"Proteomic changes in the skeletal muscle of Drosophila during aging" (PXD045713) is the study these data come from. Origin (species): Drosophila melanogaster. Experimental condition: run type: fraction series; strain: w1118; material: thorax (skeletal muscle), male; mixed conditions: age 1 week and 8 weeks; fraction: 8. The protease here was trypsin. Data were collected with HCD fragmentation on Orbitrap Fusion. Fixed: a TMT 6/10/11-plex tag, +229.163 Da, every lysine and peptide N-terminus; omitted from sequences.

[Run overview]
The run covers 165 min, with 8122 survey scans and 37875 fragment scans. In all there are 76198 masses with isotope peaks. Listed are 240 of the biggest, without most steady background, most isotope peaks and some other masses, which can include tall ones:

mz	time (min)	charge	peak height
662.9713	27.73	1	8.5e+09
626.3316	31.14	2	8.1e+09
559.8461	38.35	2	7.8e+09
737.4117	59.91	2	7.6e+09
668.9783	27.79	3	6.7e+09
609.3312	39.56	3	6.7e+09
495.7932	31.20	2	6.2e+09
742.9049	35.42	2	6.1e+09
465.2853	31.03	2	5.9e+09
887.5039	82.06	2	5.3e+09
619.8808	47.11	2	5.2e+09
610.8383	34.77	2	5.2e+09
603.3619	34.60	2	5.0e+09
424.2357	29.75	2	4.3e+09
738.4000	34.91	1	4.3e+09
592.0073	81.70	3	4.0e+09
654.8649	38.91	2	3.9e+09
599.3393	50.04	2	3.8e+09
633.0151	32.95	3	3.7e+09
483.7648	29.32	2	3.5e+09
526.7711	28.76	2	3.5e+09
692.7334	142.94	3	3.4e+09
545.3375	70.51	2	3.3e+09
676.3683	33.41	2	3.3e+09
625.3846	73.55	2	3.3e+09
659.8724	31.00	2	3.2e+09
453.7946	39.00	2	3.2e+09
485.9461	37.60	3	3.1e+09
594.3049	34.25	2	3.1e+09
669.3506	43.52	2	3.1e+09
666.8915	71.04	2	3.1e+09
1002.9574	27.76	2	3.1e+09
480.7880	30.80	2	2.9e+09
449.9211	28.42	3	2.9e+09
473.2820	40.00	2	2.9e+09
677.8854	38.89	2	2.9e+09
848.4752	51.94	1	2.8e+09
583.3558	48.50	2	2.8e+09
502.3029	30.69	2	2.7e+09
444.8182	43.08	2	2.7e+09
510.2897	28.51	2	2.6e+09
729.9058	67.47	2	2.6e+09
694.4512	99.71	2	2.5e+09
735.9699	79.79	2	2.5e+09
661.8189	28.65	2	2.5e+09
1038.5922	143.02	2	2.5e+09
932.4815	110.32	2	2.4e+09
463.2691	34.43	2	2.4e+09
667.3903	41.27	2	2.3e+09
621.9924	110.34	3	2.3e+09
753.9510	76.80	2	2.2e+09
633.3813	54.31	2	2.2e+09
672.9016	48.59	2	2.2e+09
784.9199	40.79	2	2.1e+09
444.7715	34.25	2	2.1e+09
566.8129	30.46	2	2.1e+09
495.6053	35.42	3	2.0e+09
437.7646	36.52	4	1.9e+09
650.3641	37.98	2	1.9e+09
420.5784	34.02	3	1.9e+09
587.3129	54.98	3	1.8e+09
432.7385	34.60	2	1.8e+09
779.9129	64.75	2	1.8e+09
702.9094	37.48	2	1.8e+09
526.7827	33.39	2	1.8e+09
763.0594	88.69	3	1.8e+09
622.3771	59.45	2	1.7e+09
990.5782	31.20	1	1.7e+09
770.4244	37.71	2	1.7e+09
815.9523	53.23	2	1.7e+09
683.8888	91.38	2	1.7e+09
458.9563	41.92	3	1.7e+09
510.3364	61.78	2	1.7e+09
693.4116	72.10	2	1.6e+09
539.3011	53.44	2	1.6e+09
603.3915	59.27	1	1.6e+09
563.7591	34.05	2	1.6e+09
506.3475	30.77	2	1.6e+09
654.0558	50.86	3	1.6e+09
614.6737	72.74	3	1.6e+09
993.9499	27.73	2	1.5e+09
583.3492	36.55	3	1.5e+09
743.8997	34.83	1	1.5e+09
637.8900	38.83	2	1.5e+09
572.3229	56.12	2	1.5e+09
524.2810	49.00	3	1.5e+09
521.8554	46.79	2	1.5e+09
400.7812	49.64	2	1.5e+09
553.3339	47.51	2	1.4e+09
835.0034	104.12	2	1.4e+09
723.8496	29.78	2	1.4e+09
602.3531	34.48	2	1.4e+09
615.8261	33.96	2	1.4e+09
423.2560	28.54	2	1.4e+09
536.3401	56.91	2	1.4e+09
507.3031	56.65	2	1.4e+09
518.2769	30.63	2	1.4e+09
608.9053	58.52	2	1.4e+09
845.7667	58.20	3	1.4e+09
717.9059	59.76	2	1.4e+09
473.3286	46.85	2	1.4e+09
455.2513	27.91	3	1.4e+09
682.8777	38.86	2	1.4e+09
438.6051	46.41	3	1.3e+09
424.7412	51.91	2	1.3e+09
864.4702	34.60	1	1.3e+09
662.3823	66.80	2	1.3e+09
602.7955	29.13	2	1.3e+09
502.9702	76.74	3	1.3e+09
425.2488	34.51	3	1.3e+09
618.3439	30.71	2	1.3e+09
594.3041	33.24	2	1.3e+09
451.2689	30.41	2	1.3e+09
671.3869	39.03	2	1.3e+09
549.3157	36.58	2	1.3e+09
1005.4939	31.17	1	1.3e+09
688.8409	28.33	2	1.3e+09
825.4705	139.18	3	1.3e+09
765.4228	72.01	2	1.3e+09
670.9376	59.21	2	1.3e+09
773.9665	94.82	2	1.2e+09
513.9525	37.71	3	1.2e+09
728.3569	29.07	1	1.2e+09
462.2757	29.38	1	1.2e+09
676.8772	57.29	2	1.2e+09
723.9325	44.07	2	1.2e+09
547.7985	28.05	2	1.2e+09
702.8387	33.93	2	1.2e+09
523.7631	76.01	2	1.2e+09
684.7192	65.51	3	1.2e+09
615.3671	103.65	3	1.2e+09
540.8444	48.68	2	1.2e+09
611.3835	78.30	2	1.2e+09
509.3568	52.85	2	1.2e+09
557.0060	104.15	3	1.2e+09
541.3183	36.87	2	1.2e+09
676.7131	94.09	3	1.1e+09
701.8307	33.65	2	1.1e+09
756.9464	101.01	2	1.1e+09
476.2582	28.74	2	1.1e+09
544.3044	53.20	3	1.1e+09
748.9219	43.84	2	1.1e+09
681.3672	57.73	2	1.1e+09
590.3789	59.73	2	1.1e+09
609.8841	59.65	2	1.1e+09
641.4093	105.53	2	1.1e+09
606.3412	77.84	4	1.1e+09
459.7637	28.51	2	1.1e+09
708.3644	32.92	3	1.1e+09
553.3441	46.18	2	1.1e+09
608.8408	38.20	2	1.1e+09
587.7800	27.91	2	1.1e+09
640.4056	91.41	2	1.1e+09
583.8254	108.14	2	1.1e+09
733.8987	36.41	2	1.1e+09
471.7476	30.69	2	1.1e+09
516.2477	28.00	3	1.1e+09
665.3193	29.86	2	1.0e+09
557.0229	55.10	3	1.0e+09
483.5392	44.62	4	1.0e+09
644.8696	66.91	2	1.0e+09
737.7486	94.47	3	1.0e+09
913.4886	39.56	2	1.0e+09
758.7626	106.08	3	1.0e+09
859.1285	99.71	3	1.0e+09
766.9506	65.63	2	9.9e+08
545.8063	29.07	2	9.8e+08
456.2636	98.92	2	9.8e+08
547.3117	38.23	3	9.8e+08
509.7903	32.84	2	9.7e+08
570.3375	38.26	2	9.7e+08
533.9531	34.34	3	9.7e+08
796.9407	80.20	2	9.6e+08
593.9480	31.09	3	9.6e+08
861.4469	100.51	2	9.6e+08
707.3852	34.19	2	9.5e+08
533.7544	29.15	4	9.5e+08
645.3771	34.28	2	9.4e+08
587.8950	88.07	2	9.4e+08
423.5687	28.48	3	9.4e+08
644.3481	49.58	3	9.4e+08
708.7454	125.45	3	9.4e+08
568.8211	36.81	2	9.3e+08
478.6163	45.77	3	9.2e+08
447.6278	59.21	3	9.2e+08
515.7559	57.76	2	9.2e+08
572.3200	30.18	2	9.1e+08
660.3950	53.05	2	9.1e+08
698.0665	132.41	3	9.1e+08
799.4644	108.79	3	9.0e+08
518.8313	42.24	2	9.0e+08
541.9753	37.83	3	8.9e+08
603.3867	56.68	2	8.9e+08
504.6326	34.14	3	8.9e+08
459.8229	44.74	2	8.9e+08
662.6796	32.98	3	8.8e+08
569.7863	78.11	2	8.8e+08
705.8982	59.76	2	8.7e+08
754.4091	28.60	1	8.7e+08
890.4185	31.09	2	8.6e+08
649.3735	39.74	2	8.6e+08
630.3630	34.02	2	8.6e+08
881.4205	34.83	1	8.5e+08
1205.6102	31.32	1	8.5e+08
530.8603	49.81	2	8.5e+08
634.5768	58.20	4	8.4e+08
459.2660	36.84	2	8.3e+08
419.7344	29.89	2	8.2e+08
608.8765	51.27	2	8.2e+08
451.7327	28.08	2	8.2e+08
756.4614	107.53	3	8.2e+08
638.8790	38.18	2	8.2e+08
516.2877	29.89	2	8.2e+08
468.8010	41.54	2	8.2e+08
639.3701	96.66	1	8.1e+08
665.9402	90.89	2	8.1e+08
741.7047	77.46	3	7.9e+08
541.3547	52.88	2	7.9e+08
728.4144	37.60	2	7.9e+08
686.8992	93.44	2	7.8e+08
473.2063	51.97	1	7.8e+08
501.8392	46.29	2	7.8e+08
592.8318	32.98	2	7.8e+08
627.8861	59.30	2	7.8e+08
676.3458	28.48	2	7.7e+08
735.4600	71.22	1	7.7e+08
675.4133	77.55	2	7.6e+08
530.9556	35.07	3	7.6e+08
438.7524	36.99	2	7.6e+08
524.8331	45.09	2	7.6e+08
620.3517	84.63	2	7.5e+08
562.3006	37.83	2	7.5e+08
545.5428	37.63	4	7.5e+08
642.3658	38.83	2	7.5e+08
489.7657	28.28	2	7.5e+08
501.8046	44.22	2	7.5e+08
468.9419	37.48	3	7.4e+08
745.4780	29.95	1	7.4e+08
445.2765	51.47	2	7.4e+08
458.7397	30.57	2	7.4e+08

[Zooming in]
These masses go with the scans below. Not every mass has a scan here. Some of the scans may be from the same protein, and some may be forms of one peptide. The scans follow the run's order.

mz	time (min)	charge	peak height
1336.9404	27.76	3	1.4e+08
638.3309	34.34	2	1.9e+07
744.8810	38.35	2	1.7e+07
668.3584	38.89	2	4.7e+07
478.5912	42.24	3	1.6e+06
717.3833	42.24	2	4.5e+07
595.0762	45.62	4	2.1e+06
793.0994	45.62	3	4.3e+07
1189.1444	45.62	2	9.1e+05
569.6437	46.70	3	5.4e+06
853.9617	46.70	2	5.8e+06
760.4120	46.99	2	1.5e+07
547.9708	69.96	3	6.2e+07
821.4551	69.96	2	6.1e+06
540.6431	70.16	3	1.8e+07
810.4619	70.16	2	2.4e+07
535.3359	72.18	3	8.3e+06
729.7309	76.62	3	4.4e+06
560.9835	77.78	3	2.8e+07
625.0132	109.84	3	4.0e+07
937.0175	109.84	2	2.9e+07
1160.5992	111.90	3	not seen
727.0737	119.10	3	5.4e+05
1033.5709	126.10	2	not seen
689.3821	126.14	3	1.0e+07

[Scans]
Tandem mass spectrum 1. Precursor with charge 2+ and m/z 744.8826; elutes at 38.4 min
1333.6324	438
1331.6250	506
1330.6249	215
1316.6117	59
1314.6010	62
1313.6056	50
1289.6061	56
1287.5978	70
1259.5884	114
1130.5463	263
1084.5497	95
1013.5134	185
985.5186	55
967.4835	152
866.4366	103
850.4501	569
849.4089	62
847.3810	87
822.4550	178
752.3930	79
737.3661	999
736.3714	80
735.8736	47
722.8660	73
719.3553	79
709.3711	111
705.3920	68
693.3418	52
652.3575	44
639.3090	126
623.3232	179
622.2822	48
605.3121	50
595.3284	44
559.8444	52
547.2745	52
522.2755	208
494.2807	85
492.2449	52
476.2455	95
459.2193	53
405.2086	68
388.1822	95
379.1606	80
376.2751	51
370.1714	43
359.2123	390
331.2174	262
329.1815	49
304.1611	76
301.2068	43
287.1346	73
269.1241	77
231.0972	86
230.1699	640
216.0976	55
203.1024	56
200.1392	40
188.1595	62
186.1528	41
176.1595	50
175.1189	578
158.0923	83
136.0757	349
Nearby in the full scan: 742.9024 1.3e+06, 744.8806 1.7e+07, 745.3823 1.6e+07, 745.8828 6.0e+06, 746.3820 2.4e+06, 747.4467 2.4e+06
Assignments: 175.1189 y1 +R, 304.1611 y2 +E, 405.2086 y3 +T, 476.2455 y4 +A, 639.3090 y5 +Y, 752.3930 y6 +I, 866.4366 y7 +N, 967.4835 y8 +T, 1130.5463 y9 +Y, 359.2123 b1 +E, 522.2755 b2 +Y, 623.3232 b3 +T, 737.3661 b4 +N, 850.4501 b5 +I, 1013.5134 b6 +Y, 1084.5497 b7 +A, 158.0923 y1-NH3, 287.1346 y2-NH3, 388.1822 y3-NH3, 459.2193 y4-NH3, 622.2822 y5-NH3, 849.4089 y7-NH3, 605.3121 b3-H2O, 719.3553 b4-H2O, 331.2174 a1, 494.2807 a2, 595.3284 a3, 709.3711 a4, 822.4550 a5, 985.5186 a6, 735.8736 precursor-H2O²⁺, 736.3714 precursor-NH3²⁺, 203.1024 int(TE-CO), 216.0976 int(TN), 231.0972 int(TE), 329.1815 int(TNI), 379.1606 int(YTN), 492.2449 int(YTNI), 136.0757 immonium Y, 230.1699 cleaved tag
Putative peptide: EYTNIYATER
Reliability: 0.99
Protein: Exocyst complex component 7 (Exo70, Q9VSJ8)

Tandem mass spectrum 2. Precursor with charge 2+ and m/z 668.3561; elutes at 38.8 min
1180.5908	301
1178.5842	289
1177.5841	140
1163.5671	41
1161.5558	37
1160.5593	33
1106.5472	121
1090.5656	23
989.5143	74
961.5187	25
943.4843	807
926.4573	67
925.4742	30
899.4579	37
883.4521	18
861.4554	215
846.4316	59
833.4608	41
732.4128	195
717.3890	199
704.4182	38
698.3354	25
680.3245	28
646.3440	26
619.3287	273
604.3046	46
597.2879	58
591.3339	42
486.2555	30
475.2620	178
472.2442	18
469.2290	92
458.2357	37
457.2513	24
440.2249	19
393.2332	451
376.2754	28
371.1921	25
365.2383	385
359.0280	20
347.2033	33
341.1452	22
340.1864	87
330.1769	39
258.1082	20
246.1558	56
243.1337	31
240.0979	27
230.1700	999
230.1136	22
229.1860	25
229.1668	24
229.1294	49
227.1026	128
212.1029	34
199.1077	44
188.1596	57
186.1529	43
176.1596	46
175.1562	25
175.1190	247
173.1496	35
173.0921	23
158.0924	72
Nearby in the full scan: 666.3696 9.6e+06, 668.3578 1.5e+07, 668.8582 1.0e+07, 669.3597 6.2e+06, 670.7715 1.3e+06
Assignments: 175.1190 y1 +R, 246.1558 y2 +A, 347.2033 y3 +T, 475.2620 y4 +Q, 604.3046 y5 +E, 717.3890 y6 +L, 846.4316 y7 +E, 943.4843 y8 +P, 472.2442 y8²⁺, 393.2332 b1 +Y, 619.3287 b3 +PE, 732.4128 b4 +L, 861.4554 b5 +E, 989.5143 b6 +Q, 1090.5656 b7 +T, 158.0924 y1-NH3, 229.1294 y2-NH3, 330.1769 y3-NH3, 457.2513 y4-H2O, 458.2357 y4-NH3, 925.4742 y8-H2O, 926.4573 y8-NH3, 365.2383 a1, 591.3339 a3, 704.4182 a4, 833.4608 a5, 961.5187 a6, 173.0921 int(TA), 199.1077 int(PE-CO), 212.1029 int(QT-H2O), 227.1026 int(PE), 230.1136 int(QT), 240.0979 int(EQ-H2O), 243.1337 int(EL), 258.1082 int(EQ), 340.1864 int(PEL), 371.1921 int(LEQ), 469.2290 int(PELE), 597.2879 int(PELEQ), 698.3354 int(PELEQT), 230.1700 cleaved tag
Putative peptide: YPELEQTAR
Reliability: 0.99
Protein: Uncharacterized protein, isoform G (CG6239, M9NE59)

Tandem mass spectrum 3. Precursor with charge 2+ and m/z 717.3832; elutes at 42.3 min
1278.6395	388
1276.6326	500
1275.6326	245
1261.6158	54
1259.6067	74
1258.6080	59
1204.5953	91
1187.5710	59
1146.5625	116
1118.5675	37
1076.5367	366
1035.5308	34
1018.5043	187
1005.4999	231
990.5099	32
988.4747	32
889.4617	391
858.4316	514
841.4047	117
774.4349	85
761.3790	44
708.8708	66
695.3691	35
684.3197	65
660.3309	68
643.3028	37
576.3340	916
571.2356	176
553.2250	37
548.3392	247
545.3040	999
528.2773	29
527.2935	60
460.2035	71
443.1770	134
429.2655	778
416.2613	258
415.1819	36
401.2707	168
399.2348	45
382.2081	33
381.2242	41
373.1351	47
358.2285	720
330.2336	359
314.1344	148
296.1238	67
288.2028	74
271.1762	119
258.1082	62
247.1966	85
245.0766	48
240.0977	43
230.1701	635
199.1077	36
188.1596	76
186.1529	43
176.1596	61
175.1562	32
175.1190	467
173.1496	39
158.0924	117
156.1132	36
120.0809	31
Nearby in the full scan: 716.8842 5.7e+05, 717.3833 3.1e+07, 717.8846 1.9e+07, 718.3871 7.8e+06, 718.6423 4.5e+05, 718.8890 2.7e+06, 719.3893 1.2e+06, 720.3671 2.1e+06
Assignments: 175.1190 y1 +R, 288.2028 y2 +I, 416.2613 y3 +Q, 545.3040 y4 +E, 660.3309 y5 +D, 761.3790 y6 +T, 858.4316 y7 +P, 1005.4999 y8 +F, 1076.5367 y9 +A, 358.2285 b1 +Q, 429.2655 b2 +A, 576.3340 b3 +F, 774.4349 b5 +PT, 889.4617 b6 +D, 1018.5043 b7 +E, 1146.5625 b8 +Q, 158.0924 y1-NH3, 271.1762 y2-NH3, 399.2348 y3-NH3, 527.2935 y4-H2O, 528.2773 y4-NH3, 643.3028 y5-NH3, 841.4047 y7-NH3, 988.4747 y8-NH3, 330.2336 a1, 401.2707 a2, 548.3392 a3, 990.5099 a7, 1118.5675 a8, 708.8708 precursor-NH3²⁺, 199.1077 int(PT), 240.0977 int(EQ-H2O), 245.0766 int(DE), 258.1082 int(EQ), 296.1238 int(PTD-H2O), 314.1344 int(PTD), 373.1351 int(DEQ), 443.1770 int(PTDE), 571.2356 int(PTDEQ), 684.3197 int(PTDEQI), 120.0809 immonium F, 230.1701 cleaved tag
Putative peptide: QAFPTDEQIR
Reliability: 0.99
Protein: Protein DEK (Dek, Q8T0D3)

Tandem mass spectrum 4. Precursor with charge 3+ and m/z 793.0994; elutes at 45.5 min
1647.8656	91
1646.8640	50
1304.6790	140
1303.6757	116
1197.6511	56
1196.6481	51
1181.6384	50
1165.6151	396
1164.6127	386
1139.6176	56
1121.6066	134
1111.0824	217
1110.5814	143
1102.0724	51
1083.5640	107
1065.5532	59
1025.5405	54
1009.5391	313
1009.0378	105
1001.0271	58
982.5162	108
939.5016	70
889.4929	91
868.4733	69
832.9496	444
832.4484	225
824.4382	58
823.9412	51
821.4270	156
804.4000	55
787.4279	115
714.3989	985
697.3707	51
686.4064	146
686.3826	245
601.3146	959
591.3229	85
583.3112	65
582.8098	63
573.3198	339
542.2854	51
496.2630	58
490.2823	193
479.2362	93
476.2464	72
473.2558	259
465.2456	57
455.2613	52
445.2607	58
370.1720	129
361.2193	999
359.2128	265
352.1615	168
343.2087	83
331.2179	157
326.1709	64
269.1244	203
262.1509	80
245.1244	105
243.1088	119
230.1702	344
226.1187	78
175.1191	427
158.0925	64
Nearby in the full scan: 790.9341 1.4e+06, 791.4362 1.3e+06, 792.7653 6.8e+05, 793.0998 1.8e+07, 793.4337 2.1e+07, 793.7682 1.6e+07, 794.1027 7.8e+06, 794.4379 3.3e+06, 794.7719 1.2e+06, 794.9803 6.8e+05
Assignments: 175.1191 y1 +R, 262.1509 y2 +S, 361.2193 y3 +V, 476.2464 y4 +D, 686.3826 y6 +PI, 1181.6384 y10, 591.3229 y10²⁺, 832.4484 y15²⁺, 359.2128 b1 +E, 473.2558 b2 +N, 601.3146 b3 +Q, 714.3989 b4 +L, 868.4733 b6 +PG, 982.5162 b7 +N, 1083.5640 b8 +T, 1196.6481 b9 +L, 1009.0378 b16²⁺, 158.0925 y1-NH3, 245.1244 y2-NH3, 343.2087 y3-H2O, 939.5016 y8-NH3, 1164.6127 y10-NH3, 582.8098 y10-NH3²⁺, 1646.8640 y15-NH3, 823.9412 y15-NH3²⁺, 1001.0271 y18-H2O²⁺, 697.3707 b4-NH3, 1065.5532 b8-H2O, 331.2179 a1, 445.2607 a2, 573.3198 a3, 686.4064 a4, 787.4279 precursor-NH3³⁺, 226.1187 int(PQ), 243.1088 int(NQ), 269.1244 int(PGN), 326.1709 int(PID), 370.1720 int(PGNT), 496.2630 int(PQNR), 230.1702 cleaved tag, 583.3112 y10-NH3²⁺+i, 824.4382 y15-NH3²⁺+i, 832.9496 y15²⁺+i, 1165.6151 y10-NH3+i, 1197.6511 b9+i, 1647.8656 y15-NH3+i
Putative peptide: ENQLPGNTLPQNRPIDVSR
Reliability: 0.99
Protein: Uncharacterized protein, isoform G (CG6239, M9NE59)

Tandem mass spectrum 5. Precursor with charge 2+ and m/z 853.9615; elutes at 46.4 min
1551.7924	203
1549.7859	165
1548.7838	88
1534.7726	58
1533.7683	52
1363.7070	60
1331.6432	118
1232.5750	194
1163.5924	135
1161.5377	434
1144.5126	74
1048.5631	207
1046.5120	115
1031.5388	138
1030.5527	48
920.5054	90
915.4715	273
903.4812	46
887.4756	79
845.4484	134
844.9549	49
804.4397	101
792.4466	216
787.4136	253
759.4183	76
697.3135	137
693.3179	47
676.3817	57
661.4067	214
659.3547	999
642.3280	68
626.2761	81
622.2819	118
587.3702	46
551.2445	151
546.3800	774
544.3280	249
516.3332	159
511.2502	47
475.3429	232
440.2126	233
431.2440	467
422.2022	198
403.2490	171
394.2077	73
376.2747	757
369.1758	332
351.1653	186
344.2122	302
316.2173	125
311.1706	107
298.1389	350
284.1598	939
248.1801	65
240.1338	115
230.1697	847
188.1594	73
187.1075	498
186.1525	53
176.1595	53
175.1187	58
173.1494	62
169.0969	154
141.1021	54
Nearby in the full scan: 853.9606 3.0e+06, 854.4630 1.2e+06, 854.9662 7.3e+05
Assignments: 376.2747 y1 +K, 475.3429 y2 +V, 546.3800 y3 +A, 661.4067 y4 +D, 792.4466 y5 +M, 920.5054 y6 +Q, 1048.5631 y7 +Q, 1163.5924 y8 +D, 1363.7070 y10 +SI, 344.2122 b1 +N, 431.2440 b2 +S, 544.3280 b3 +I, 659.3547 b4 +D, 787.4136 b5 +Q, 915.4715 b6 +Q, 1046.5120 b7 +M, 1161.5377 b8 +D, 1232.5750 b9 +A, 1331.6432 b10 +V, 903.4812 y6-NH3, 1030.5527 y7-H2O, 1031.5388 y7-NH3, 642.3280 b4-NH3, 1144.5126 b8-NH3, 316.2173 a1, 403.2490 a2, 516.3332 a3, 759.4183 a5, 887.4756 a6, 844.9549 precursor-H2O²⁺, 845.4484 precursor-NH3²⁺, 230.1697 cleaved tag
Putative peptide: NSIDQQMDAVK
Reliability: 0.99
Protein: Muscle-specific protein 300 kDa (Msp300, M9MRD1)

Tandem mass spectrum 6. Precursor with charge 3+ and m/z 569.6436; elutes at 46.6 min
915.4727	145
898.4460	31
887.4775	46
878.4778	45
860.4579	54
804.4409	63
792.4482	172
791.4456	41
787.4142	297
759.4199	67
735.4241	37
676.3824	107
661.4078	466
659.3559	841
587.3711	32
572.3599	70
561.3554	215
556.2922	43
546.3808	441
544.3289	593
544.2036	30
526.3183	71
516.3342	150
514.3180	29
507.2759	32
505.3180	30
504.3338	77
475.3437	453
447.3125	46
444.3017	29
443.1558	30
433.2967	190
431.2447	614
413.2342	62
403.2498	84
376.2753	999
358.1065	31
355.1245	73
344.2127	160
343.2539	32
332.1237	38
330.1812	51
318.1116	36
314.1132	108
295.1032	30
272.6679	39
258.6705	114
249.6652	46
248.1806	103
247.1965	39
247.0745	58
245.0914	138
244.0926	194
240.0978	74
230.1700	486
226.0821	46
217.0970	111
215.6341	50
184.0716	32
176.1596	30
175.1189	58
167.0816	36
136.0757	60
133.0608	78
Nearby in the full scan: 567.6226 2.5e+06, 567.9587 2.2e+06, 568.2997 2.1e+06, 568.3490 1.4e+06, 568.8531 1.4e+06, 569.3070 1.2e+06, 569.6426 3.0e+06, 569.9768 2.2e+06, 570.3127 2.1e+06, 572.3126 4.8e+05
Same neutral mass as scan 5, at another charge and at about the same time. The peaks in common include that scan's b4, b5, b6, y1, y2, y3, y4 and y5.
Assignments: 376.2753 y1 +K, 475.3437 y2 +V, 546.3808 y3 +A, 661.4078 y4 +D, 792.4482 y5 +M, 344.2127 b1 +N, 431.2447 b2 +S, 544.3289 b3 +I, 659.3559 b4 +D, 787.4142 b5 +Q, 915.4727 b6 +Q, 413.2342 b2-H2O, 526.3183 b3-H2O, 898.4460 b6-NH3, 403.2498 a2, 516.3342 a3, 759.4199 a5, 887.4775 a6, 244.0926 int(DQ), 247.0745 int(MD), 318.1116 int(MDA), 230.1700 cleaved tag
Putative peptide: NSIDQQMDAVK
Reliability: 0.99
Protein: Muscle-specific protein 300 kDa (Msp300, M9MRD1)

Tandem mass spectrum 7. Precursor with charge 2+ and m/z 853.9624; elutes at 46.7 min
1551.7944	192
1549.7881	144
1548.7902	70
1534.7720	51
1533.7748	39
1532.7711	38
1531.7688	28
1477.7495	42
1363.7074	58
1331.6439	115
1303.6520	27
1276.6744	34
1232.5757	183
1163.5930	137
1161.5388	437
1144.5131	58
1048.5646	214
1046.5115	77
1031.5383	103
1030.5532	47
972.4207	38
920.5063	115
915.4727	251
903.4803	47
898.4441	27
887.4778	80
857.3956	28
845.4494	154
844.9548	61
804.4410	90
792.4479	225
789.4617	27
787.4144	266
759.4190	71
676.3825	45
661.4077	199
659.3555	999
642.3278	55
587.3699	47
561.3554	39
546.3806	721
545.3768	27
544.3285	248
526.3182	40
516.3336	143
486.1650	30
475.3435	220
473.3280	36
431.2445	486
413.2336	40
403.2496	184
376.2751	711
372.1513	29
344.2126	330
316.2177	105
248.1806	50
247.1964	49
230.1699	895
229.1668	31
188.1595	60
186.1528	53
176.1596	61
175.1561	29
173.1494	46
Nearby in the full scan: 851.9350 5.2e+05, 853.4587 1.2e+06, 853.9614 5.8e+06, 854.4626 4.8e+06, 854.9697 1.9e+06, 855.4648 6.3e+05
Same neutral mass as scan 6, in a different charge state and at about the same time. Recurring here: that scan's b4, b5, b6, y1, y2, y3, y4 and y5.
Assignments: 376.2751 y1 +K, 475.3435 y2 +V, 546.3806 y3 +A, 661.4077 y4 +D, 792.4479 y5 +M, 920.5063 y6 +Q, 1048.5646 y7 +Q, 1163.5930 y8 +D, 1276.6744 y9 +I, 1363.7074 y10 +S, 344.2126 b1 +N, 431.2445 b2 +S, 544.3285 b3 +I, 659.3555 b4 +D, 787.4144 b5 +Q, 915.4727 b6 +Q, 1046.5115 b7 +M, 1161.5388 b8 +D, 1232.5757 b9 +A, 1331.6439 b10 +V, 903.4803 y6-NH3, 1030.5532 y7-H2O, 1031.5383 y7-NH3, 413.2336 b2-H2O, 526.3182 b3-H2O, 642.3278 b4-NH3, 898.4441 b6-NH3, 1144.5131 b8-NH3, 316.2177 a1, 403.2496 a2, 516.3336 a3, 759.4190 a5, 887.4778 a6, 1303.6520 a10, 844.9548 precursor-H2O²⁺, 845.4494 precursor-NH3²⁺, 372.1513 int(DQQ), 230.1699 cleaved tag
Putative peptide: NSIDQQMDAVK
Reliability: 0.99
Protein: Muscle-specific protein 300 kDa (Msp300, M9MRD1)

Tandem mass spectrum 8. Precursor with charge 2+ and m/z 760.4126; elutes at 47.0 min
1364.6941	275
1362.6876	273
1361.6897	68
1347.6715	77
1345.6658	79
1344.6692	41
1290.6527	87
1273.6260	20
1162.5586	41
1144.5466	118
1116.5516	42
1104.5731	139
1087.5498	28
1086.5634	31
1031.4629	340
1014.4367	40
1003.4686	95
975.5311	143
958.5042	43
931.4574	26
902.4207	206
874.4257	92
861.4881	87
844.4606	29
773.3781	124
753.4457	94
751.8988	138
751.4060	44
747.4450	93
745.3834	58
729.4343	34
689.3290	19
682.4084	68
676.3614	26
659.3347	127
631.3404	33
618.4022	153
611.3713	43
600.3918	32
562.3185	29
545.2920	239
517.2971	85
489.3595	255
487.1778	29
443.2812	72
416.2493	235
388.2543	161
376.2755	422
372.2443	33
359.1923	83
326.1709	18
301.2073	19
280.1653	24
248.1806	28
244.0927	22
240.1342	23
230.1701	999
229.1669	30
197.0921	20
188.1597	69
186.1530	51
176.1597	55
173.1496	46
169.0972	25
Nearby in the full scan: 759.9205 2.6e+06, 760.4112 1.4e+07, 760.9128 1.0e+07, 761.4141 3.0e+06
Assignments: 376.2755 y1 +K, 489.3595 y2 +I, 618.4022 y3 +E, 747.4450 y4 +E, 861.4881 y5 +N, 975.5311 y6 +N, 1104.5731 y7 +E, 416.2493 b1 +W, 545.2920 b2 +E, 659.3347 b3 +N, 773.3781 b4 +N, 902.4207 b5 +E, 1031.4629 b6 +E, 1144.5466 b7 +I, 600.3918 y3-H2O, 729.4343 y4-H2O, 844.4606 y5-NH3, 958.5042 y6-NH3, 1086.5634 y7-H2O, 1087.5498 y7-NH3, 1014.4367 b6-NH3, 388.2543 a1, 517.2971 a2, 631.3404 a3, 745.3834 a4, 874.4257 a5, 1003.4686 a6, 1116.5516 a7, 751.4060 precursor-H2O²⁺, 751.8988 precursor-NH3²⁺, 244.0927 int(EN), 487.1778 int(ENNE), 230.1701 cleaved tag
Putative peptide: WENNEEIK
Reliability: 0.99
Protein: N-acyl-aliphatic-L-amino acid amidohydrolase (CG6726, Q7JUX5)

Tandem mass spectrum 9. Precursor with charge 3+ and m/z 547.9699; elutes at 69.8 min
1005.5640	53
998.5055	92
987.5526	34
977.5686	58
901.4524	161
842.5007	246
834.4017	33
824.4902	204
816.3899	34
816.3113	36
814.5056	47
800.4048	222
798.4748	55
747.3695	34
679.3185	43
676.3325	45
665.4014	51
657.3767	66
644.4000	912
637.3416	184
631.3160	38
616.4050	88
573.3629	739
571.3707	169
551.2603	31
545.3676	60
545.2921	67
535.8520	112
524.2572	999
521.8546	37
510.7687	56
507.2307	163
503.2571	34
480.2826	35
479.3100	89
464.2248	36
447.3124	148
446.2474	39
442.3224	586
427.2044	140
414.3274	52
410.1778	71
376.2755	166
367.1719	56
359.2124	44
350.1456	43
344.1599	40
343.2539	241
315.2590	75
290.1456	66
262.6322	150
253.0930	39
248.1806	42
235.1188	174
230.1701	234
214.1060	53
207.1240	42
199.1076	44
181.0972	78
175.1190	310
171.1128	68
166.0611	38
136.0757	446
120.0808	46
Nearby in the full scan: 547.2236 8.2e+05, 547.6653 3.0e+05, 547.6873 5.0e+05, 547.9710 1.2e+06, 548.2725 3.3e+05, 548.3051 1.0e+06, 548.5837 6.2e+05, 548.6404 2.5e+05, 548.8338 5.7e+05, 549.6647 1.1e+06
Assignments: 175.1190 y1 +R, 290.1456 y2 +D, 427.2044 y3 +H, 214.1060 y3²⁺, 524.2572 y4 +P, 262.6322 y4²⁺, 637.3416 y5 +L, 800.4048 y6 +Y, 901.4524 y7 +T, 998.5055 y8 +P, 343.2539 b1 +L, 442.3224 b2 +V, 573.3629 b3 +M, 644.4000 b4 +A, 842.5007 b6 +PT, 1005.5640 b7 +Y, 410.1778 y3-NH3, 507.2307 y4-NH3, 824.4902 b6-H2O, 987.5526 b7-H2O, 315.2590 a1, 414.3274 a2, 545.3676 a3, 616.4050 a4, 814.5056 a6, 977.5686 a7, 171.1128 int(PT-CO), 181.0972 int(PT-H2O), 199.1076 int(PT), 207.1240 int(PH-CO), 235.1188 int(PH), 253.0930 int(HD), 350.1456 int(PHD), 136.0757 immonium Y, 230.1701 cleaved tag
Putative peptide: LVMAPTYLPHDR
Reliability: 0.99
Protein: Muscle-specific protein 300 kDa (Msp300, M9MRD1)

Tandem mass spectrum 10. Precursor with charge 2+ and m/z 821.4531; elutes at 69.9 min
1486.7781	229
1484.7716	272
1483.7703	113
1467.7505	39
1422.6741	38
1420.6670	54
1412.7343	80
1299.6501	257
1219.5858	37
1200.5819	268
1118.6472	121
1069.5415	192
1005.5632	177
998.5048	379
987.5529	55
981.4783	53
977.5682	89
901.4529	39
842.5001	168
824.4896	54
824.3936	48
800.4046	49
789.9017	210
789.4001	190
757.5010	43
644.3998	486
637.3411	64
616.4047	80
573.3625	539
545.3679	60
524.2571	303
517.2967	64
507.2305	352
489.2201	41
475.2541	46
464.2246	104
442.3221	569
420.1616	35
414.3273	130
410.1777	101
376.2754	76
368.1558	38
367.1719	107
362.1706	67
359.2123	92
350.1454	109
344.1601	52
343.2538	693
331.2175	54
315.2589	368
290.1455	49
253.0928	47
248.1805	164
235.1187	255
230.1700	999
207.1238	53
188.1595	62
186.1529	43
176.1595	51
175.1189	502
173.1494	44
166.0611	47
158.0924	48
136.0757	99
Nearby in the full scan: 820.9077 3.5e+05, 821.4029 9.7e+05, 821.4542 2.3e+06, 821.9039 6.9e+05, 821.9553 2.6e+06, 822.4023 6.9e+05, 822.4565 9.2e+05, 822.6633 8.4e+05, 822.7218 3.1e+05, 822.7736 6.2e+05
The same neutral mass as scan 9, at another charge and at about the same time. Recurring here: scan 9's b7, y1, y2, y4, y5, y6, y7 and y8.
Assignments: 175.1189 y1 +R, 290.1455 y2 +D, 524.2571 y4 +PH, 637.3411 y5 +L, 800.4046 y6 +Y, 901.4529 y7 +T, 998.5048 y8 +P, 1069.5415 y9 +A, 1200.5819 y10 +M, 1299.6501 y11 +V, 343.2538 b1 +L, 442.3221 b2 +V, 573.3625 b3 +M, 644.3998 b4 +A, 842.5001 b6 +PT, 1005.5632 b7 +Y, 1118.6472 b8 +L, 158.0924 y1-NH3, 410.1777 y3-NH3, 507.2305 y4-NH3, 981.4783 y8-NH3, 824.4896 b6-H2O, 987.5529 b7-H2O, 315.2589 a1, 414.3273 a2, 545.3679 a3, 616.4047 a4, 977.5682 a7, 207.1238 int(PH-CO), 235.1187 int(PH), 253.0928 int(HD), 344.1601 int(PTY-H2O), 350.1454 int(PHD), 362.1706 int(PTY), 475.2541 int(PTYL), 136.0757 immonium Y, 230.1700 cleaved tag
Putative peptide: LVMAPTYLPHDR
Reliability: 0.99
Protein: Muscle-specific protein 300 kDa (Msp300, M9MRD1)

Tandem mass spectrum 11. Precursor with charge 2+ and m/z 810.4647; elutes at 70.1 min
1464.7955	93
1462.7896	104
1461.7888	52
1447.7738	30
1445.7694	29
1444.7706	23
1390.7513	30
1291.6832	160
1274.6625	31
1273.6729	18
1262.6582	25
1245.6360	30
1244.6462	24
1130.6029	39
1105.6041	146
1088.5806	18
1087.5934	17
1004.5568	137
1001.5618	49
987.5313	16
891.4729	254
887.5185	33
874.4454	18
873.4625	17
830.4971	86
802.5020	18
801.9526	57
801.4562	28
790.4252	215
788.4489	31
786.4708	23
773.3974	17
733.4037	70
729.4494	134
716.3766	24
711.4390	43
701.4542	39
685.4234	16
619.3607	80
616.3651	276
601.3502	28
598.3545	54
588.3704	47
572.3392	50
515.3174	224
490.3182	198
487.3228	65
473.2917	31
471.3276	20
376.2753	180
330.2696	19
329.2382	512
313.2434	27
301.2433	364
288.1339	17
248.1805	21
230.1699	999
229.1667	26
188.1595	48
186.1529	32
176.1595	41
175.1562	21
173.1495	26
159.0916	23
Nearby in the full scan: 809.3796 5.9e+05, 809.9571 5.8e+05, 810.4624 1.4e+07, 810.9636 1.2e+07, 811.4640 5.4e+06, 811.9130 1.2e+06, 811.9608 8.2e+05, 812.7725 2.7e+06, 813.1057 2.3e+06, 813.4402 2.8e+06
Assignments: 376.2753 y1 +K, 490.3182 y2 +N, 619.3607 y3 +E, 733.4037 y4 +N, 790.4252 y5 +G, 891.4729 y6 +T, 1004.5568 y7 +L, 1105.6041 y8 +T, 1291.6832 y9 +W, 329.2382 b1 +V, 515.3174 b2 +W, 616.3651 b3 +T, 729.4494 b4 +L, 830.4971 b5 +T, 887.5185 b6 +G, 1001.5618 b7 +N, 1130.6029 b8 +E, 1244.6462 b9 +N, 473.2917 y2-NH3, 601.3502 y3-H2O, 716.3766 y4-NH3, 773.3974 y5-NH3, 873.4625 y6-H2O, 874.4454 y6-NH3, 987.5313 y7-NH3, 1087.5934 y8-H2O, 1088.5806 y8-NH3, 1273.6729 y9-H2O, 1274.6625 y9-NH3, 598.3545 b3-H2O, 711.4390 b4-H2O, 301.2433 a1, 487.3228 a2, 588.3704 a3, 701.4542 a4, 802.5020 a5, 801.4562 precursor-H2O²⁺, 801.9526 precursor-NH3²⁺, 288.1339 int(WT), 159.0916 immonium W, 230.1699 cleaved tag
Putative peptide: VWTLTGNENK
Reliability: 0.99
Protein: Rabconnectin-3B, isoform A (Rbcn-3B, Q9W543)

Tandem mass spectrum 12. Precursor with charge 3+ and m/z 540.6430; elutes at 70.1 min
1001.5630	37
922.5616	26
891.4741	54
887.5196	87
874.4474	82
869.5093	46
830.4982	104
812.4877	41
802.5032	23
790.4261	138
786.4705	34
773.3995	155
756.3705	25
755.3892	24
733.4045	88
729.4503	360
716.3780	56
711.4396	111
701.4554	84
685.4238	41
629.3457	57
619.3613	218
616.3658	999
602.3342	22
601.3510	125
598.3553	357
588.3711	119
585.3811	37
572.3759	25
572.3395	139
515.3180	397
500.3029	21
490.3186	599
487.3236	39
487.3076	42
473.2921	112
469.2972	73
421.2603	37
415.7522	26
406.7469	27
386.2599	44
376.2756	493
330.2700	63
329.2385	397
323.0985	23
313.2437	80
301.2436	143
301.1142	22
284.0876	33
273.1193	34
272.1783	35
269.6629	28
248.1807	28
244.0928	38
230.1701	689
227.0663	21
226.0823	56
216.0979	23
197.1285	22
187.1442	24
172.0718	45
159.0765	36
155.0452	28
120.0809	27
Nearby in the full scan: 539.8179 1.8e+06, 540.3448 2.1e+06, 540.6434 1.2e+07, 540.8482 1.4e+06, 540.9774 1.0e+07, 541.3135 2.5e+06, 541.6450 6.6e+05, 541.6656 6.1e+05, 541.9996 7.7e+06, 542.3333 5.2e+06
The same neutral mass as scan 11, at another charge and at about the same time. Recurring here: that scan's b6, b7, y1, y2, y3, y4, y5 and y6.
Assignments: 376.2756 y1 +K, 490.3186 y2 +N, 619.3613 y3 +E, 733.4045 y4 +N, 790.4261 y5 +G, 891.4741 y6 +T, 329.2385 b1 +V, 515.3180 b2 +W, 616.3658 b3 +T, 729.4503 b4 +L, 830.4982 b5 +T, 887.5196 b6 +G, 1001.5630 b7 +N, 473.2921 y2-NH3, 601.3510 y3-H2O, 602.3342 y3-NH3, 716.3780 y4-NH3, 773.3995 y5-NH3, 874.4474 y6-NH3, 598.3553 b3-H2O, 711.4396 b4-H2O, 812.4877 b5-H2O, 869.5093 b6-H2O, 301.2436 a1, 487.3236 a2, 588.3711 a3, 701.4554 a4, 802.5032 a5, 159.0765 int(TG), 172.0718 int(GN), 216.0979 int(NE-CO), 226.0823 int(NE-H2O), 244.0928 int(NE), 273.1193 int(TGN), 301.1142 int(GNE), 230.1701 cleaved tag
Putative peptide: VWTLTGNENK
Reliability: 0.99
Protein: Rabconnectin-3B, isoform A (Rbcn-3B, Q9W543)

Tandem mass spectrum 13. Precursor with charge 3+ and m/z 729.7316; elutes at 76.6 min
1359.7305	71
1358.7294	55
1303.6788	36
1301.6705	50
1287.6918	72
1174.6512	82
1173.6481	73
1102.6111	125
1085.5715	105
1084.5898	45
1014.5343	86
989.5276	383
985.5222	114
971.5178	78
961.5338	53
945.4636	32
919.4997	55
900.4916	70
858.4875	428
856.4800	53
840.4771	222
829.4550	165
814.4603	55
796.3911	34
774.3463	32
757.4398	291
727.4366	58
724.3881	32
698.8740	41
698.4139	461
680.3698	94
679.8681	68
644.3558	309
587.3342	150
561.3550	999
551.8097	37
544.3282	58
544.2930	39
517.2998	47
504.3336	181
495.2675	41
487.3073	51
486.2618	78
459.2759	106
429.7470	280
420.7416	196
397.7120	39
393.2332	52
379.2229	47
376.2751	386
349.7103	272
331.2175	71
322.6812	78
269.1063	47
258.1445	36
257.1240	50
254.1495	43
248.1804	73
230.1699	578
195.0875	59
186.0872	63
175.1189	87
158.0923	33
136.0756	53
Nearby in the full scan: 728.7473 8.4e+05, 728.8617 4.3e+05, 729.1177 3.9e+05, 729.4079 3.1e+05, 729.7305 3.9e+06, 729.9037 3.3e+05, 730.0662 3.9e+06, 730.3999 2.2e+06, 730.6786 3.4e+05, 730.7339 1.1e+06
Assignments: 376.2751 y1 +K, 504.3336 y2 +Q, 561.3550 y3 +G, 698.4139 y4 +H, 349.7103 y4²⁺, 829.4550 y5 +M, 900.4916 y6 +A, 1014.5343 y7 +N, 1085.5715 y8 +A, 331.2175 b1 +T, 459.2759 b2 +Q, 587.3342 b3 +Q, 644.3558 b4 +G, 757.4398 b5 +I, 858.4875 b6 +T, 989.5276 b7 +M, 1102.6111 b8 +I, 1173.6481 b9 +A, 1287.6918 b10 +N, 1358.7294 b11 +A, 487.3073 y2-NH3, 544.3282 y3-NH3, 840.4771 b6-H2O, 971.5178 b7-H2O, 961.5338 a7, 158.0923 int(QG-CO), 186.0872 int(QG), 195.0875 int(HG), 257.1240 int(QQ), 269.1063 int(MH), 230.1699 cleaved tag, 1174.6512 b9+i, 1359.7305 b11+i
Putative peptide: TQQGITMIANAMHGQK
Reliability: 0.99
Protein: Muscle-specific protein 300 kDa (Msp300, M9MRD1)

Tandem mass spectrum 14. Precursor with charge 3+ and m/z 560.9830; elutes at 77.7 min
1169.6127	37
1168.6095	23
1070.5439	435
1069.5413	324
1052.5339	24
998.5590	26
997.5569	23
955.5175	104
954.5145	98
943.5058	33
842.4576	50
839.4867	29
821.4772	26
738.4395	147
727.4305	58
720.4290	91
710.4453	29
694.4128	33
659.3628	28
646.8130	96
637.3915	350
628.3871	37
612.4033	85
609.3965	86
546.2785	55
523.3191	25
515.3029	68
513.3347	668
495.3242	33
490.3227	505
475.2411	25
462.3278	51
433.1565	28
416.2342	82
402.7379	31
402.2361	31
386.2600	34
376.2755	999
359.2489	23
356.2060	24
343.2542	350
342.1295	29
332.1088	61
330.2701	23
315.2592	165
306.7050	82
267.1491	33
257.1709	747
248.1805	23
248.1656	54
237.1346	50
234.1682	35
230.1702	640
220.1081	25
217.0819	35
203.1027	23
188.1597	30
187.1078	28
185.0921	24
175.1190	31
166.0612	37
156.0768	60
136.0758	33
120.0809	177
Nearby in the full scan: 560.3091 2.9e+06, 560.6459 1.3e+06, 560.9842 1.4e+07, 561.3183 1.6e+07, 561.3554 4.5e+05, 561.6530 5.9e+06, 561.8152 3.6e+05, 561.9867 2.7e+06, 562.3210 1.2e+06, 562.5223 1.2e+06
Assignments: 376.2755 y1 +K, 513.3347 y2 +H, 257.1709 y2²⁺, 612.4033 y3 +V, 306.7050 y3²⁺, 727.4305 y4 +D, 842.4576 y5 +D, 943.5058 y6 +T, 343.2542 b1 +I, 490.3227 b2 +F, 637.3915 b3 +F, 738.4395 b4 +T, 839.4867 b5 +T, 954.5145 b6 +D, 1069.5413 b7 +D, 1168.6095 b8 +V, 359.2489 y1-NH3, 495.3242 y2-H2O, 720.4290 b4-H2O, 821.4772 b5-H2O, 315.2592 a1, 462.3278 a2, 609.3965 a3, 710.4453 a4, 185.0921 int(TT-H2O), 203.1027 int(TT), 217.0819 int(TD), 237.1346 int(VH), 332.1088 int(TDD), 433.1565 int(TTDD), 120.0809 immonium F, 230.1702 cleaved tag, 955.5175 b6+i
Putative peptide: IFFTTDDVHK
Reliability: 0.99
Protein: Protein mesh (mesh, Q0KHY3)

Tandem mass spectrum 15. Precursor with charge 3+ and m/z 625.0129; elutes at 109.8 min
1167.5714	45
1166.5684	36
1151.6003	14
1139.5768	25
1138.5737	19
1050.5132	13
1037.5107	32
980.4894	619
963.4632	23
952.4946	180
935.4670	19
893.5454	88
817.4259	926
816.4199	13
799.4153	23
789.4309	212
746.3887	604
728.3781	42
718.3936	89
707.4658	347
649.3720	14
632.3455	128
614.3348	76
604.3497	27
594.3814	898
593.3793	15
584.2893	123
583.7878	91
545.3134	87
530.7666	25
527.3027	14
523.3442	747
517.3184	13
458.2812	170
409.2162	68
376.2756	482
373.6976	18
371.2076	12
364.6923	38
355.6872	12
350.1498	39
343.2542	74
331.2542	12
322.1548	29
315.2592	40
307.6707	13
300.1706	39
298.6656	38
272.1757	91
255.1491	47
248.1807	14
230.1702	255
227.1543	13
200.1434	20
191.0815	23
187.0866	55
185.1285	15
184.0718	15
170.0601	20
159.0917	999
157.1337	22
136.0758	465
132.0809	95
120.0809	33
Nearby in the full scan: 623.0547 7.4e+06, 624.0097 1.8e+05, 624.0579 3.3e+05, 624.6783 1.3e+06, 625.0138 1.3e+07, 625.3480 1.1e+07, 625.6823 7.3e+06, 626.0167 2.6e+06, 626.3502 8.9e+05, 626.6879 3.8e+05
Assignments: 376.2756 y1 +K, 523.3442 y2 +F, 594.3814 y3 +A, 707.4658 y4 +L, 893.5454 y5 +W, 343.2542 b1 +I, 458.2812 b2 +D, 545.3134 b3 +S, 632.3455 b4 +S, 746.3887 b5 +N, 817.4259 b6 +A, 980.4894 b7 +Y, 1166.5684 b8 +W, 527.3027 b3-H2O, 614.3348 b4-H2O, 728.3781 b5-H2O, 799.4153 b6-H2O, 963.4632 b7-NH3, 315.2592 a1, 517.3184 a3, 604.3497 a4, 718.3936 a5, 789.4309 a6, 952.4946 a7, 1138.5737 a8, 157.1337 int(LA-CO), 185.1285 int(LA), 272.1757 int(WL-CO), 300.1706 int(WL), 322.1548 int(YW-CO), 350.1498 int(YW), 371.2076 int(WLA), 120.0809 immonium F, 136.0758 immonium Y, 159.0917 immonium W, 230.1702 cleaved tag, 1139.5768 a8+i, 1167.5714 b8+i
Putative peptide: IDSSNAYWLAFK
Reliability: 0.99
Protein: N-acyl-aliphatic-L-amino acid amidohydrolase (CG6726, Q7JUX5)

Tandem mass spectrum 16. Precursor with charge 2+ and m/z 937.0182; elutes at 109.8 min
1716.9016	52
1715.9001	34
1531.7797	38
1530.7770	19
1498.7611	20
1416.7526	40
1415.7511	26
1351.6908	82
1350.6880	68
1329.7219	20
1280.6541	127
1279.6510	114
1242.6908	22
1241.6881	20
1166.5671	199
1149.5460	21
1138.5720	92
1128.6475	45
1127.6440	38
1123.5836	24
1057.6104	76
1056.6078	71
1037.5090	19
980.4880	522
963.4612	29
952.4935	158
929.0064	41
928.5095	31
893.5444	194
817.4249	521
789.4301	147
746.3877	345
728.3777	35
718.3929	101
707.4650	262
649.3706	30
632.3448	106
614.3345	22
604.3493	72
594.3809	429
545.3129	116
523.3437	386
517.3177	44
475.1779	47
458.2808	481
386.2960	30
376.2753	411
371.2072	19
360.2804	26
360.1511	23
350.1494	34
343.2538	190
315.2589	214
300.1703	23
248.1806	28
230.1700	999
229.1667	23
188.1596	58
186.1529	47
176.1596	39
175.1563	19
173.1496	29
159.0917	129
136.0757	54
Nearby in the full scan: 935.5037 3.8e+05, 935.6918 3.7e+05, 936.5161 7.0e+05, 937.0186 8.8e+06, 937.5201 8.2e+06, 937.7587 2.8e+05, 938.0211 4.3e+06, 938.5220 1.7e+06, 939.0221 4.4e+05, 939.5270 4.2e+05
The same neutral mass as scan 15, at another charge and at about the same time. The peaks in common include that scan's b6, b7, b8, y1, y2, y3, y4 and y5.
Assignments: 376.2753 y1 +K, 523.3437 y2 +F, 594.3809 y3 +A, 707.4650 y4 +L, 893.5444 y5 +W, 1056.6078 y6 +Y, 1127.6440 y7 +A, 1241.6881 y8 +N, 1415.7511 y10 +SS, 1530.7770 y11 +D, 343.2538 b1 +I, 458.2808 b2 +D, 545.3129 b3 +S, 632.3448 b4 +S, 746.3877 b5 +N, 817.4249 b6 +A, 980.4880 b7 +Y, 1166.5671 b8 +W, 1279.6510 b9 +L, 1350.6880 b10 +A, 614.3345 b4-H2O, 728.3777 b5-H2O, 963.4612 b7-NH3, 1149.5460 b8-NH3, 315.2589 a1, 517.3177 a3, 604.3493 a4, 718.3929 a5, 789.4301 a6, 952.4935 a7, 1138.5720 a8, 928.5095 precursor-NH3²⁺, 300.1703 int(WL), 350.1494 int(YW), 360.1511 int(SSNA), 371.2072 int(WLA), 136.0757 immonium Y, 159.0917 immonium W, 230.1700 cleaved tag, 929.0064 precursor-NH3²⁺+i, 1057.6104 y6+i, 1128.6475 y7+i, 1242.6908 y8+i, 1280.6541 b9+i, 1351.6908 b10+i, 1416.7526 y10+i
Putative peptide: IDSSNAYWLAFK
Reliability: 0.99
Protein: N-acyl-aliphatic-L-amino acid amidohydrolase (CG6726, Q7JUX5)

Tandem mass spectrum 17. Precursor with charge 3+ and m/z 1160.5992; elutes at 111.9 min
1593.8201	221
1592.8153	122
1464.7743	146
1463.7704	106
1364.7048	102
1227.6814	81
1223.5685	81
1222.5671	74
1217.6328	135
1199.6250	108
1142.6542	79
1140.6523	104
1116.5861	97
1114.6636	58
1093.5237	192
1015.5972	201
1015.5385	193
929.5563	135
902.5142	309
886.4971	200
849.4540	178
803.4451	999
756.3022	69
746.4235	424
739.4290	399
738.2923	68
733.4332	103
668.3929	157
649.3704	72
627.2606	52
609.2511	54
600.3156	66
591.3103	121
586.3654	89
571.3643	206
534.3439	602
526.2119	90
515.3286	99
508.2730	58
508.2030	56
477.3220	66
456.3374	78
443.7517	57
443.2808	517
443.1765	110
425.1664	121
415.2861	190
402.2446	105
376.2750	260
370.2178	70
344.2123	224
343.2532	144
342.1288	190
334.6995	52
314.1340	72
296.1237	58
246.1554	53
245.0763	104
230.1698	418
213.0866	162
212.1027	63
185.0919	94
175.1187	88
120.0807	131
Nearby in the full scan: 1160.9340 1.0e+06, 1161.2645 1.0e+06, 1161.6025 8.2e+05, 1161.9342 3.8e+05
Assignments: 376.2750 y1 +K, 477.3220 y2 +T, 534.3439 y3 +G, 649.3704 y4 +D, 746.4235 y5 +P, 803.4451 y6 +G, 902.5142 y7 +V, 1015.5972 y8 +I, 1114.6636 y9 +V, 344.2123 b1 +N, 443.2808 b2 +V, 668.3929 b4 +PQ, 739.4290 b5 +A, 886.4971 b6 +F, 1015.5385 b7 +E, 1116.5861 b8 +T, 1217.6328 b9 +T, 1364.7048 b10 +F, 1463.7704 b11 +V, 1592.8153 b12 +E, 1199.6250 b9-H2O, 415.2861 a2, 185.0919 int(PD-CO), 213.0866 int(PD), 245.0763 int(DE), 342.1288 int(EPD), 443.1765 int(PDET), 120.0807 immonium F, 230.1698 cleaved tag, 1464.7743 b11+i, 1593.8201 b12+i
Putative peptide: NVPQAFETTFVEPDETTTEVIVGPDGTK
Reliability: 0.99
Protein: Muscle-specific protein 300 kDa (Msp300, M9MRD1)

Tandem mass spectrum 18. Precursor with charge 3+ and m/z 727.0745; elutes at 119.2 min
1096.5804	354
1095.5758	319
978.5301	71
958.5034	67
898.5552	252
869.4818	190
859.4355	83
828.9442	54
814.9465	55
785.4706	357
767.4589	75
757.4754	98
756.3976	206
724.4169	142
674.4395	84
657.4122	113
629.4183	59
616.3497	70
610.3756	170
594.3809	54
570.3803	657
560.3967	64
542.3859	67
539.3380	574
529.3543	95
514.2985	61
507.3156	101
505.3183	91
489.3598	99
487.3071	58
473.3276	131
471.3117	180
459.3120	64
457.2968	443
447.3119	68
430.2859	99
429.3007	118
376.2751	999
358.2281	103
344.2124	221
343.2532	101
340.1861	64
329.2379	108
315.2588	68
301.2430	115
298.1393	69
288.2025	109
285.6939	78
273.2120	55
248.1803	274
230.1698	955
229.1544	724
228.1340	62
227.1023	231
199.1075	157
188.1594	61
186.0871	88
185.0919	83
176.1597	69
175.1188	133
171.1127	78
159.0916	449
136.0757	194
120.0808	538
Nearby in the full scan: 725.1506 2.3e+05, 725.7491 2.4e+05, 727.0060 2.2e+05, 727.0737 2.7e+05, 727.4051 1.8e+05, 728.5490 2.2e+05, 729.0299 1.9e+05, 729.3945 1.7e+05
Assignments: 175.1188 y1 +R, 288.2025 y2 +L, 514.2985 y4 +PE, 756.3976 y7 +GAN, 869.4818 y8 +L, 1095.5758 y10 +PE, 358.2281 b1 +Q, 471.3117 b2 +L, 570.3803 b3 +V, 657.4122 b4 +S, 785.4706 b5 +Q, 898.5552 b6 +L, 767.4589 b5-H2O, 542.3859 a3, 629.4183 a4, 757.4754 a5, 340.1861 int(PEL), 159.0916 immonium W, 230.1698 cleaved tag, 1096.5804 y10+i
Putative peptide: QLVSQLWPELGANPELR
Reliability: 0.99
Protein: Pinkman (pkm, Q7KV34)

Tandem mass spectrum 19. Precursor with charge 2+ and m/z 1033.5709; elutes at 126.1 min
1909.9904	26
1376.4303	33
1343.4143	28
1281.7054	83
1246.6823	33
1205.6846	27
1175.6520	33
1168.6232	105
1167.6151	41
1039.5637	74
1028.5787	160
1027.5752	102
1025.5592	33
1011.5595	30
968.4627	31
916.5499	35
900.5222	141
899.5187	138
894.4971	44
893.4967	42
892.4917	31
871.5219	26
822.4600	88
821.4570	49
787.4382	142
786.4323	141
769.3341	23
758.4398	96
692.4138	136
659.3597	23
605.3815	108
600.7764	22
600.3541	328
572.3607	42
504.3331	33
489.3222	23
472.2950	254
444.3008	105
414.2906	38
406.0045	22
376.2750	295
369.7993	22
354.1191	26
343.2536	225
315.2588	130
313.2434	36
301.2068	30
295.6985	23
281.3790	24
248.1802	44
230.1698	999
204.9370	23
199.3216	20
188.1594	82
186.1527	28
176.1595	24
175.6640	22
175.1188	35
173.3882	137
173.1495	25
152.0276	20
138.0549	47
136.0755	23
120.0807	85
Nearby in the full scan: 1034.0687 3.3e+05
Assignments: 376.2750 y1 +K, 504.3331 y2 +Q, 605.3815 y3 +T, 692.4138 y4 +S, 821.4570 y5 +E, 892.4917 y6 +A, 1039.5637 y7 +F, 1167.6151 y8 +Q, 343.2536 b1 +L, 472.2950 b2 +E, 600.3541 b3 +Q, 786.4323 b4 +W, 899.5187 b5 +L, 1027.5752 b6 +Q, 315.2588 a1, 444.3008 a2, 572.3607 a3, 758.4398 a4, 871.5219 a5, 120.0807 immonium F, 230.1698 cleaved tag, 787.4382 b4+i, 900.5222 b5+i
Putative peptide: LEQWLQFAESTQK
Reliability: 0.99
Protein: Muscle-specific protein 300 kDa (Msp300, M9MRD1)

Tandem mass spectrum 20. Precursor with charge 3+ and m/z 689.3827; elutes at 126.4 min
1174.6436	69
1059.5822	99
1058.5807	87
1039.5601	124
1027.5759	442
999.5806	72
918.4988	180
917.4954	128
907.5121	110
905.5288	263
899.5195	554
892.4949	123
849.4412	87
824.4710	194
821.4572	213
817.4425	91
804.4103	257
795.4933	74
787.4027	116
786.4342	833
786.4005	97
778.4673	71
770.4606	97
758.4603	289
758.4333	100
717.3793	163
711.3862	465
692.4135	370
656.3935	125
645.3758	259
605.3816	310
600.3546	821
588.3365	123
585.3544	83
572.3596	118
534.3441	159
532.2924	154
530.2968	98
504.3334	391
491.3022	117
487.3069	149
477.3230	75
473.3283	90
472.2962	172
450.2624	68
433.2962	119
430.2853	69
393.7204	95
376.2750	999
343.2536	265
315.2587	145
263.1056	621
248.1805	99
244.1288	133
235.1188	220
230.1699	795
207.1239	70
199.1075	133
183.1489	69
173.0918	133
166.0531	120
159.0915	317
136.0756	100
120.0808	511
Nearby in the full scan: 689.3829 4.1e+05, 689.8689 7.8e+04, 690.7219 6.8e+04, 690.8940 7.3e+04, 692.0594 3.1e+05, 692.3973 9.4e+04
Same neutral mass as scan 19, at another charge and at about the same time. Recurring here: that scan's b6, y1, y2, y3, y4, y5, y6 and y7.
Assignments: 376.2750 y1 +K, 504.3334 y2 +Q, 605.3816 y3 +T, 692.4135 y4 +S, 821.4572 y5 +E, 892.4949 y6 +A, 1039.5601 y7 +F, 343.2536 b1 +L, 472.2962 b2 +E, 600.3546 b3 +Q, 786.4342 b4 +W, 899.5195 b5 +L, 1027.5759 b6 +Q, 1174.6436 b7 +F, 487.3069 y2-NH3, 315.2587 a1, 572.3596 a3, 758.4333 a4, 999.5806 a6, 120.0808 immonium F, 159.0915 immonium W, 230.1699 cleaved tag
Putative peptide: LEQWLQFAESTQK
Reliability: 0.99
Protein: Muscle-specific protein 300 kDa (Msp300, M9MRD1)

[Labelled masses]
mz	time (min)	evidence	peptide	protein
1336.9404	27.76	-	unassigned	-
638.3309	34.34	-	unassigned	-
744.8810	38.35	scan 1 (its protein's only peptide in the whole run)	EYTNIYATER	Exo70 (rests on one peptide)
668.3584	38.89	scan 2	YPELEQTAR	Uncharacterized protein, isoform G (M9NE59)
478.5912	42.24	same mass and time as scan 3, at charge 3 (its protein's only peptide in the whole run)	QAFPTDEQIR	Dek (rests on one peptide)
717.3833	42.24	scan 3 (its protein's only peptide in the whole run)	QAFPTDEQIR	Dek (rests on one peptide)
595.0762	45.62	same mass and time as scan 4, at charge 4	ENQLPGNTLPQNRPIDVSR	Uncharacterized protein, isoform G (M9NE59)
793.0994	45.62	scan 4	ENQLPGNTLPQNRPIDVSR	Uncharacterized protein, isoform G (M9NE59)
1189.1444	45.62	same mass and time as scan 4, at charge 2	ENQLPGNTLPQNRPIDVSR	Uncharacterized protein, isoform G (M9NE59)
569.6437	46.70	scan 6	NSIDQQMDAVK	Msp300
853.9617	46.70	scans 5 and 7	NSIDQQMDAVK	Msp300
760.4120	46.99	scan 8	WENNEEIK	N-acyl-aliphatic-L-amino acid amidohydrolase (Q7JUX5)
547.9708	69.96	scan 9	LVMAPTYLPHDR	Msp300
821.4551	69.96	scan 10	LVMAPTYLPHDR	Msp300
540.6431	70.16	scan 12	VWTLTGNENK	Rbcn-3B
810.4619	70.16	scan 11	VWTLTGNENK	Rbcn-3B
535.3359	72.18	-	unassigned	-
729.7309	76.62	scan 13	TQQGITMIANAMHGQK	Msp300
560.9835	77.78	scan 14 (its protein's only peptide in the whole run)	IFFTTDDVHK	mesh (rests on one peptide)
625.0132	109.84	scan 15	IDSSNAYWLAFK	N-acyl-aliphatic-L-amino acid amidohydrolase (Q7JUX5)
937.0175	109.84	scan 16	IDSSNAYWLAFK	N-acyl-aliphatic-L-amino acid amidohydrolase (Q7JUX5)
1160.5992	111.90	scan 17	NVPQAFETTFVEPDETTTEVIVGPDGTK	Msp300
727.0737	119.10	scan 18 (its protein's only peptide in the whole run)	QLVSQLWPELGANPELR	pkm (rests on one peptide)
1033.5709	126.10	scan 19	LEQWLQFAESTQK	Msp300
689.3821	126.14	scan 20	LEQWLQFAESTQK	Msp300

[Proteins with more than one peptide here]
- Scans 2 and 4: 2 peptides of Uncharacterized protein, isoform G (CG6239, M9NE59). These scans cover residues 107-115 and 286-304 of its 2455 residues.
- Scans 5, 6, 7, 9, 10, 13, 17, 19 and 20: 5 peptides of Muscle-specific protein 300 kDa (Msp300, M9MRD1). These scans cover residues 8327-8338, 8430-8445, 8728-8755, 10890-10900 and 12011-12023 of its 12345 residues.
- Scans 8, 15 and 16: 2 peptides of N-acyl-aliphatic-L-amino acid amidohydrolase (CG6726, Q7JUX5). These scans cover residues 18-25 and 329-340 of its 413 residues.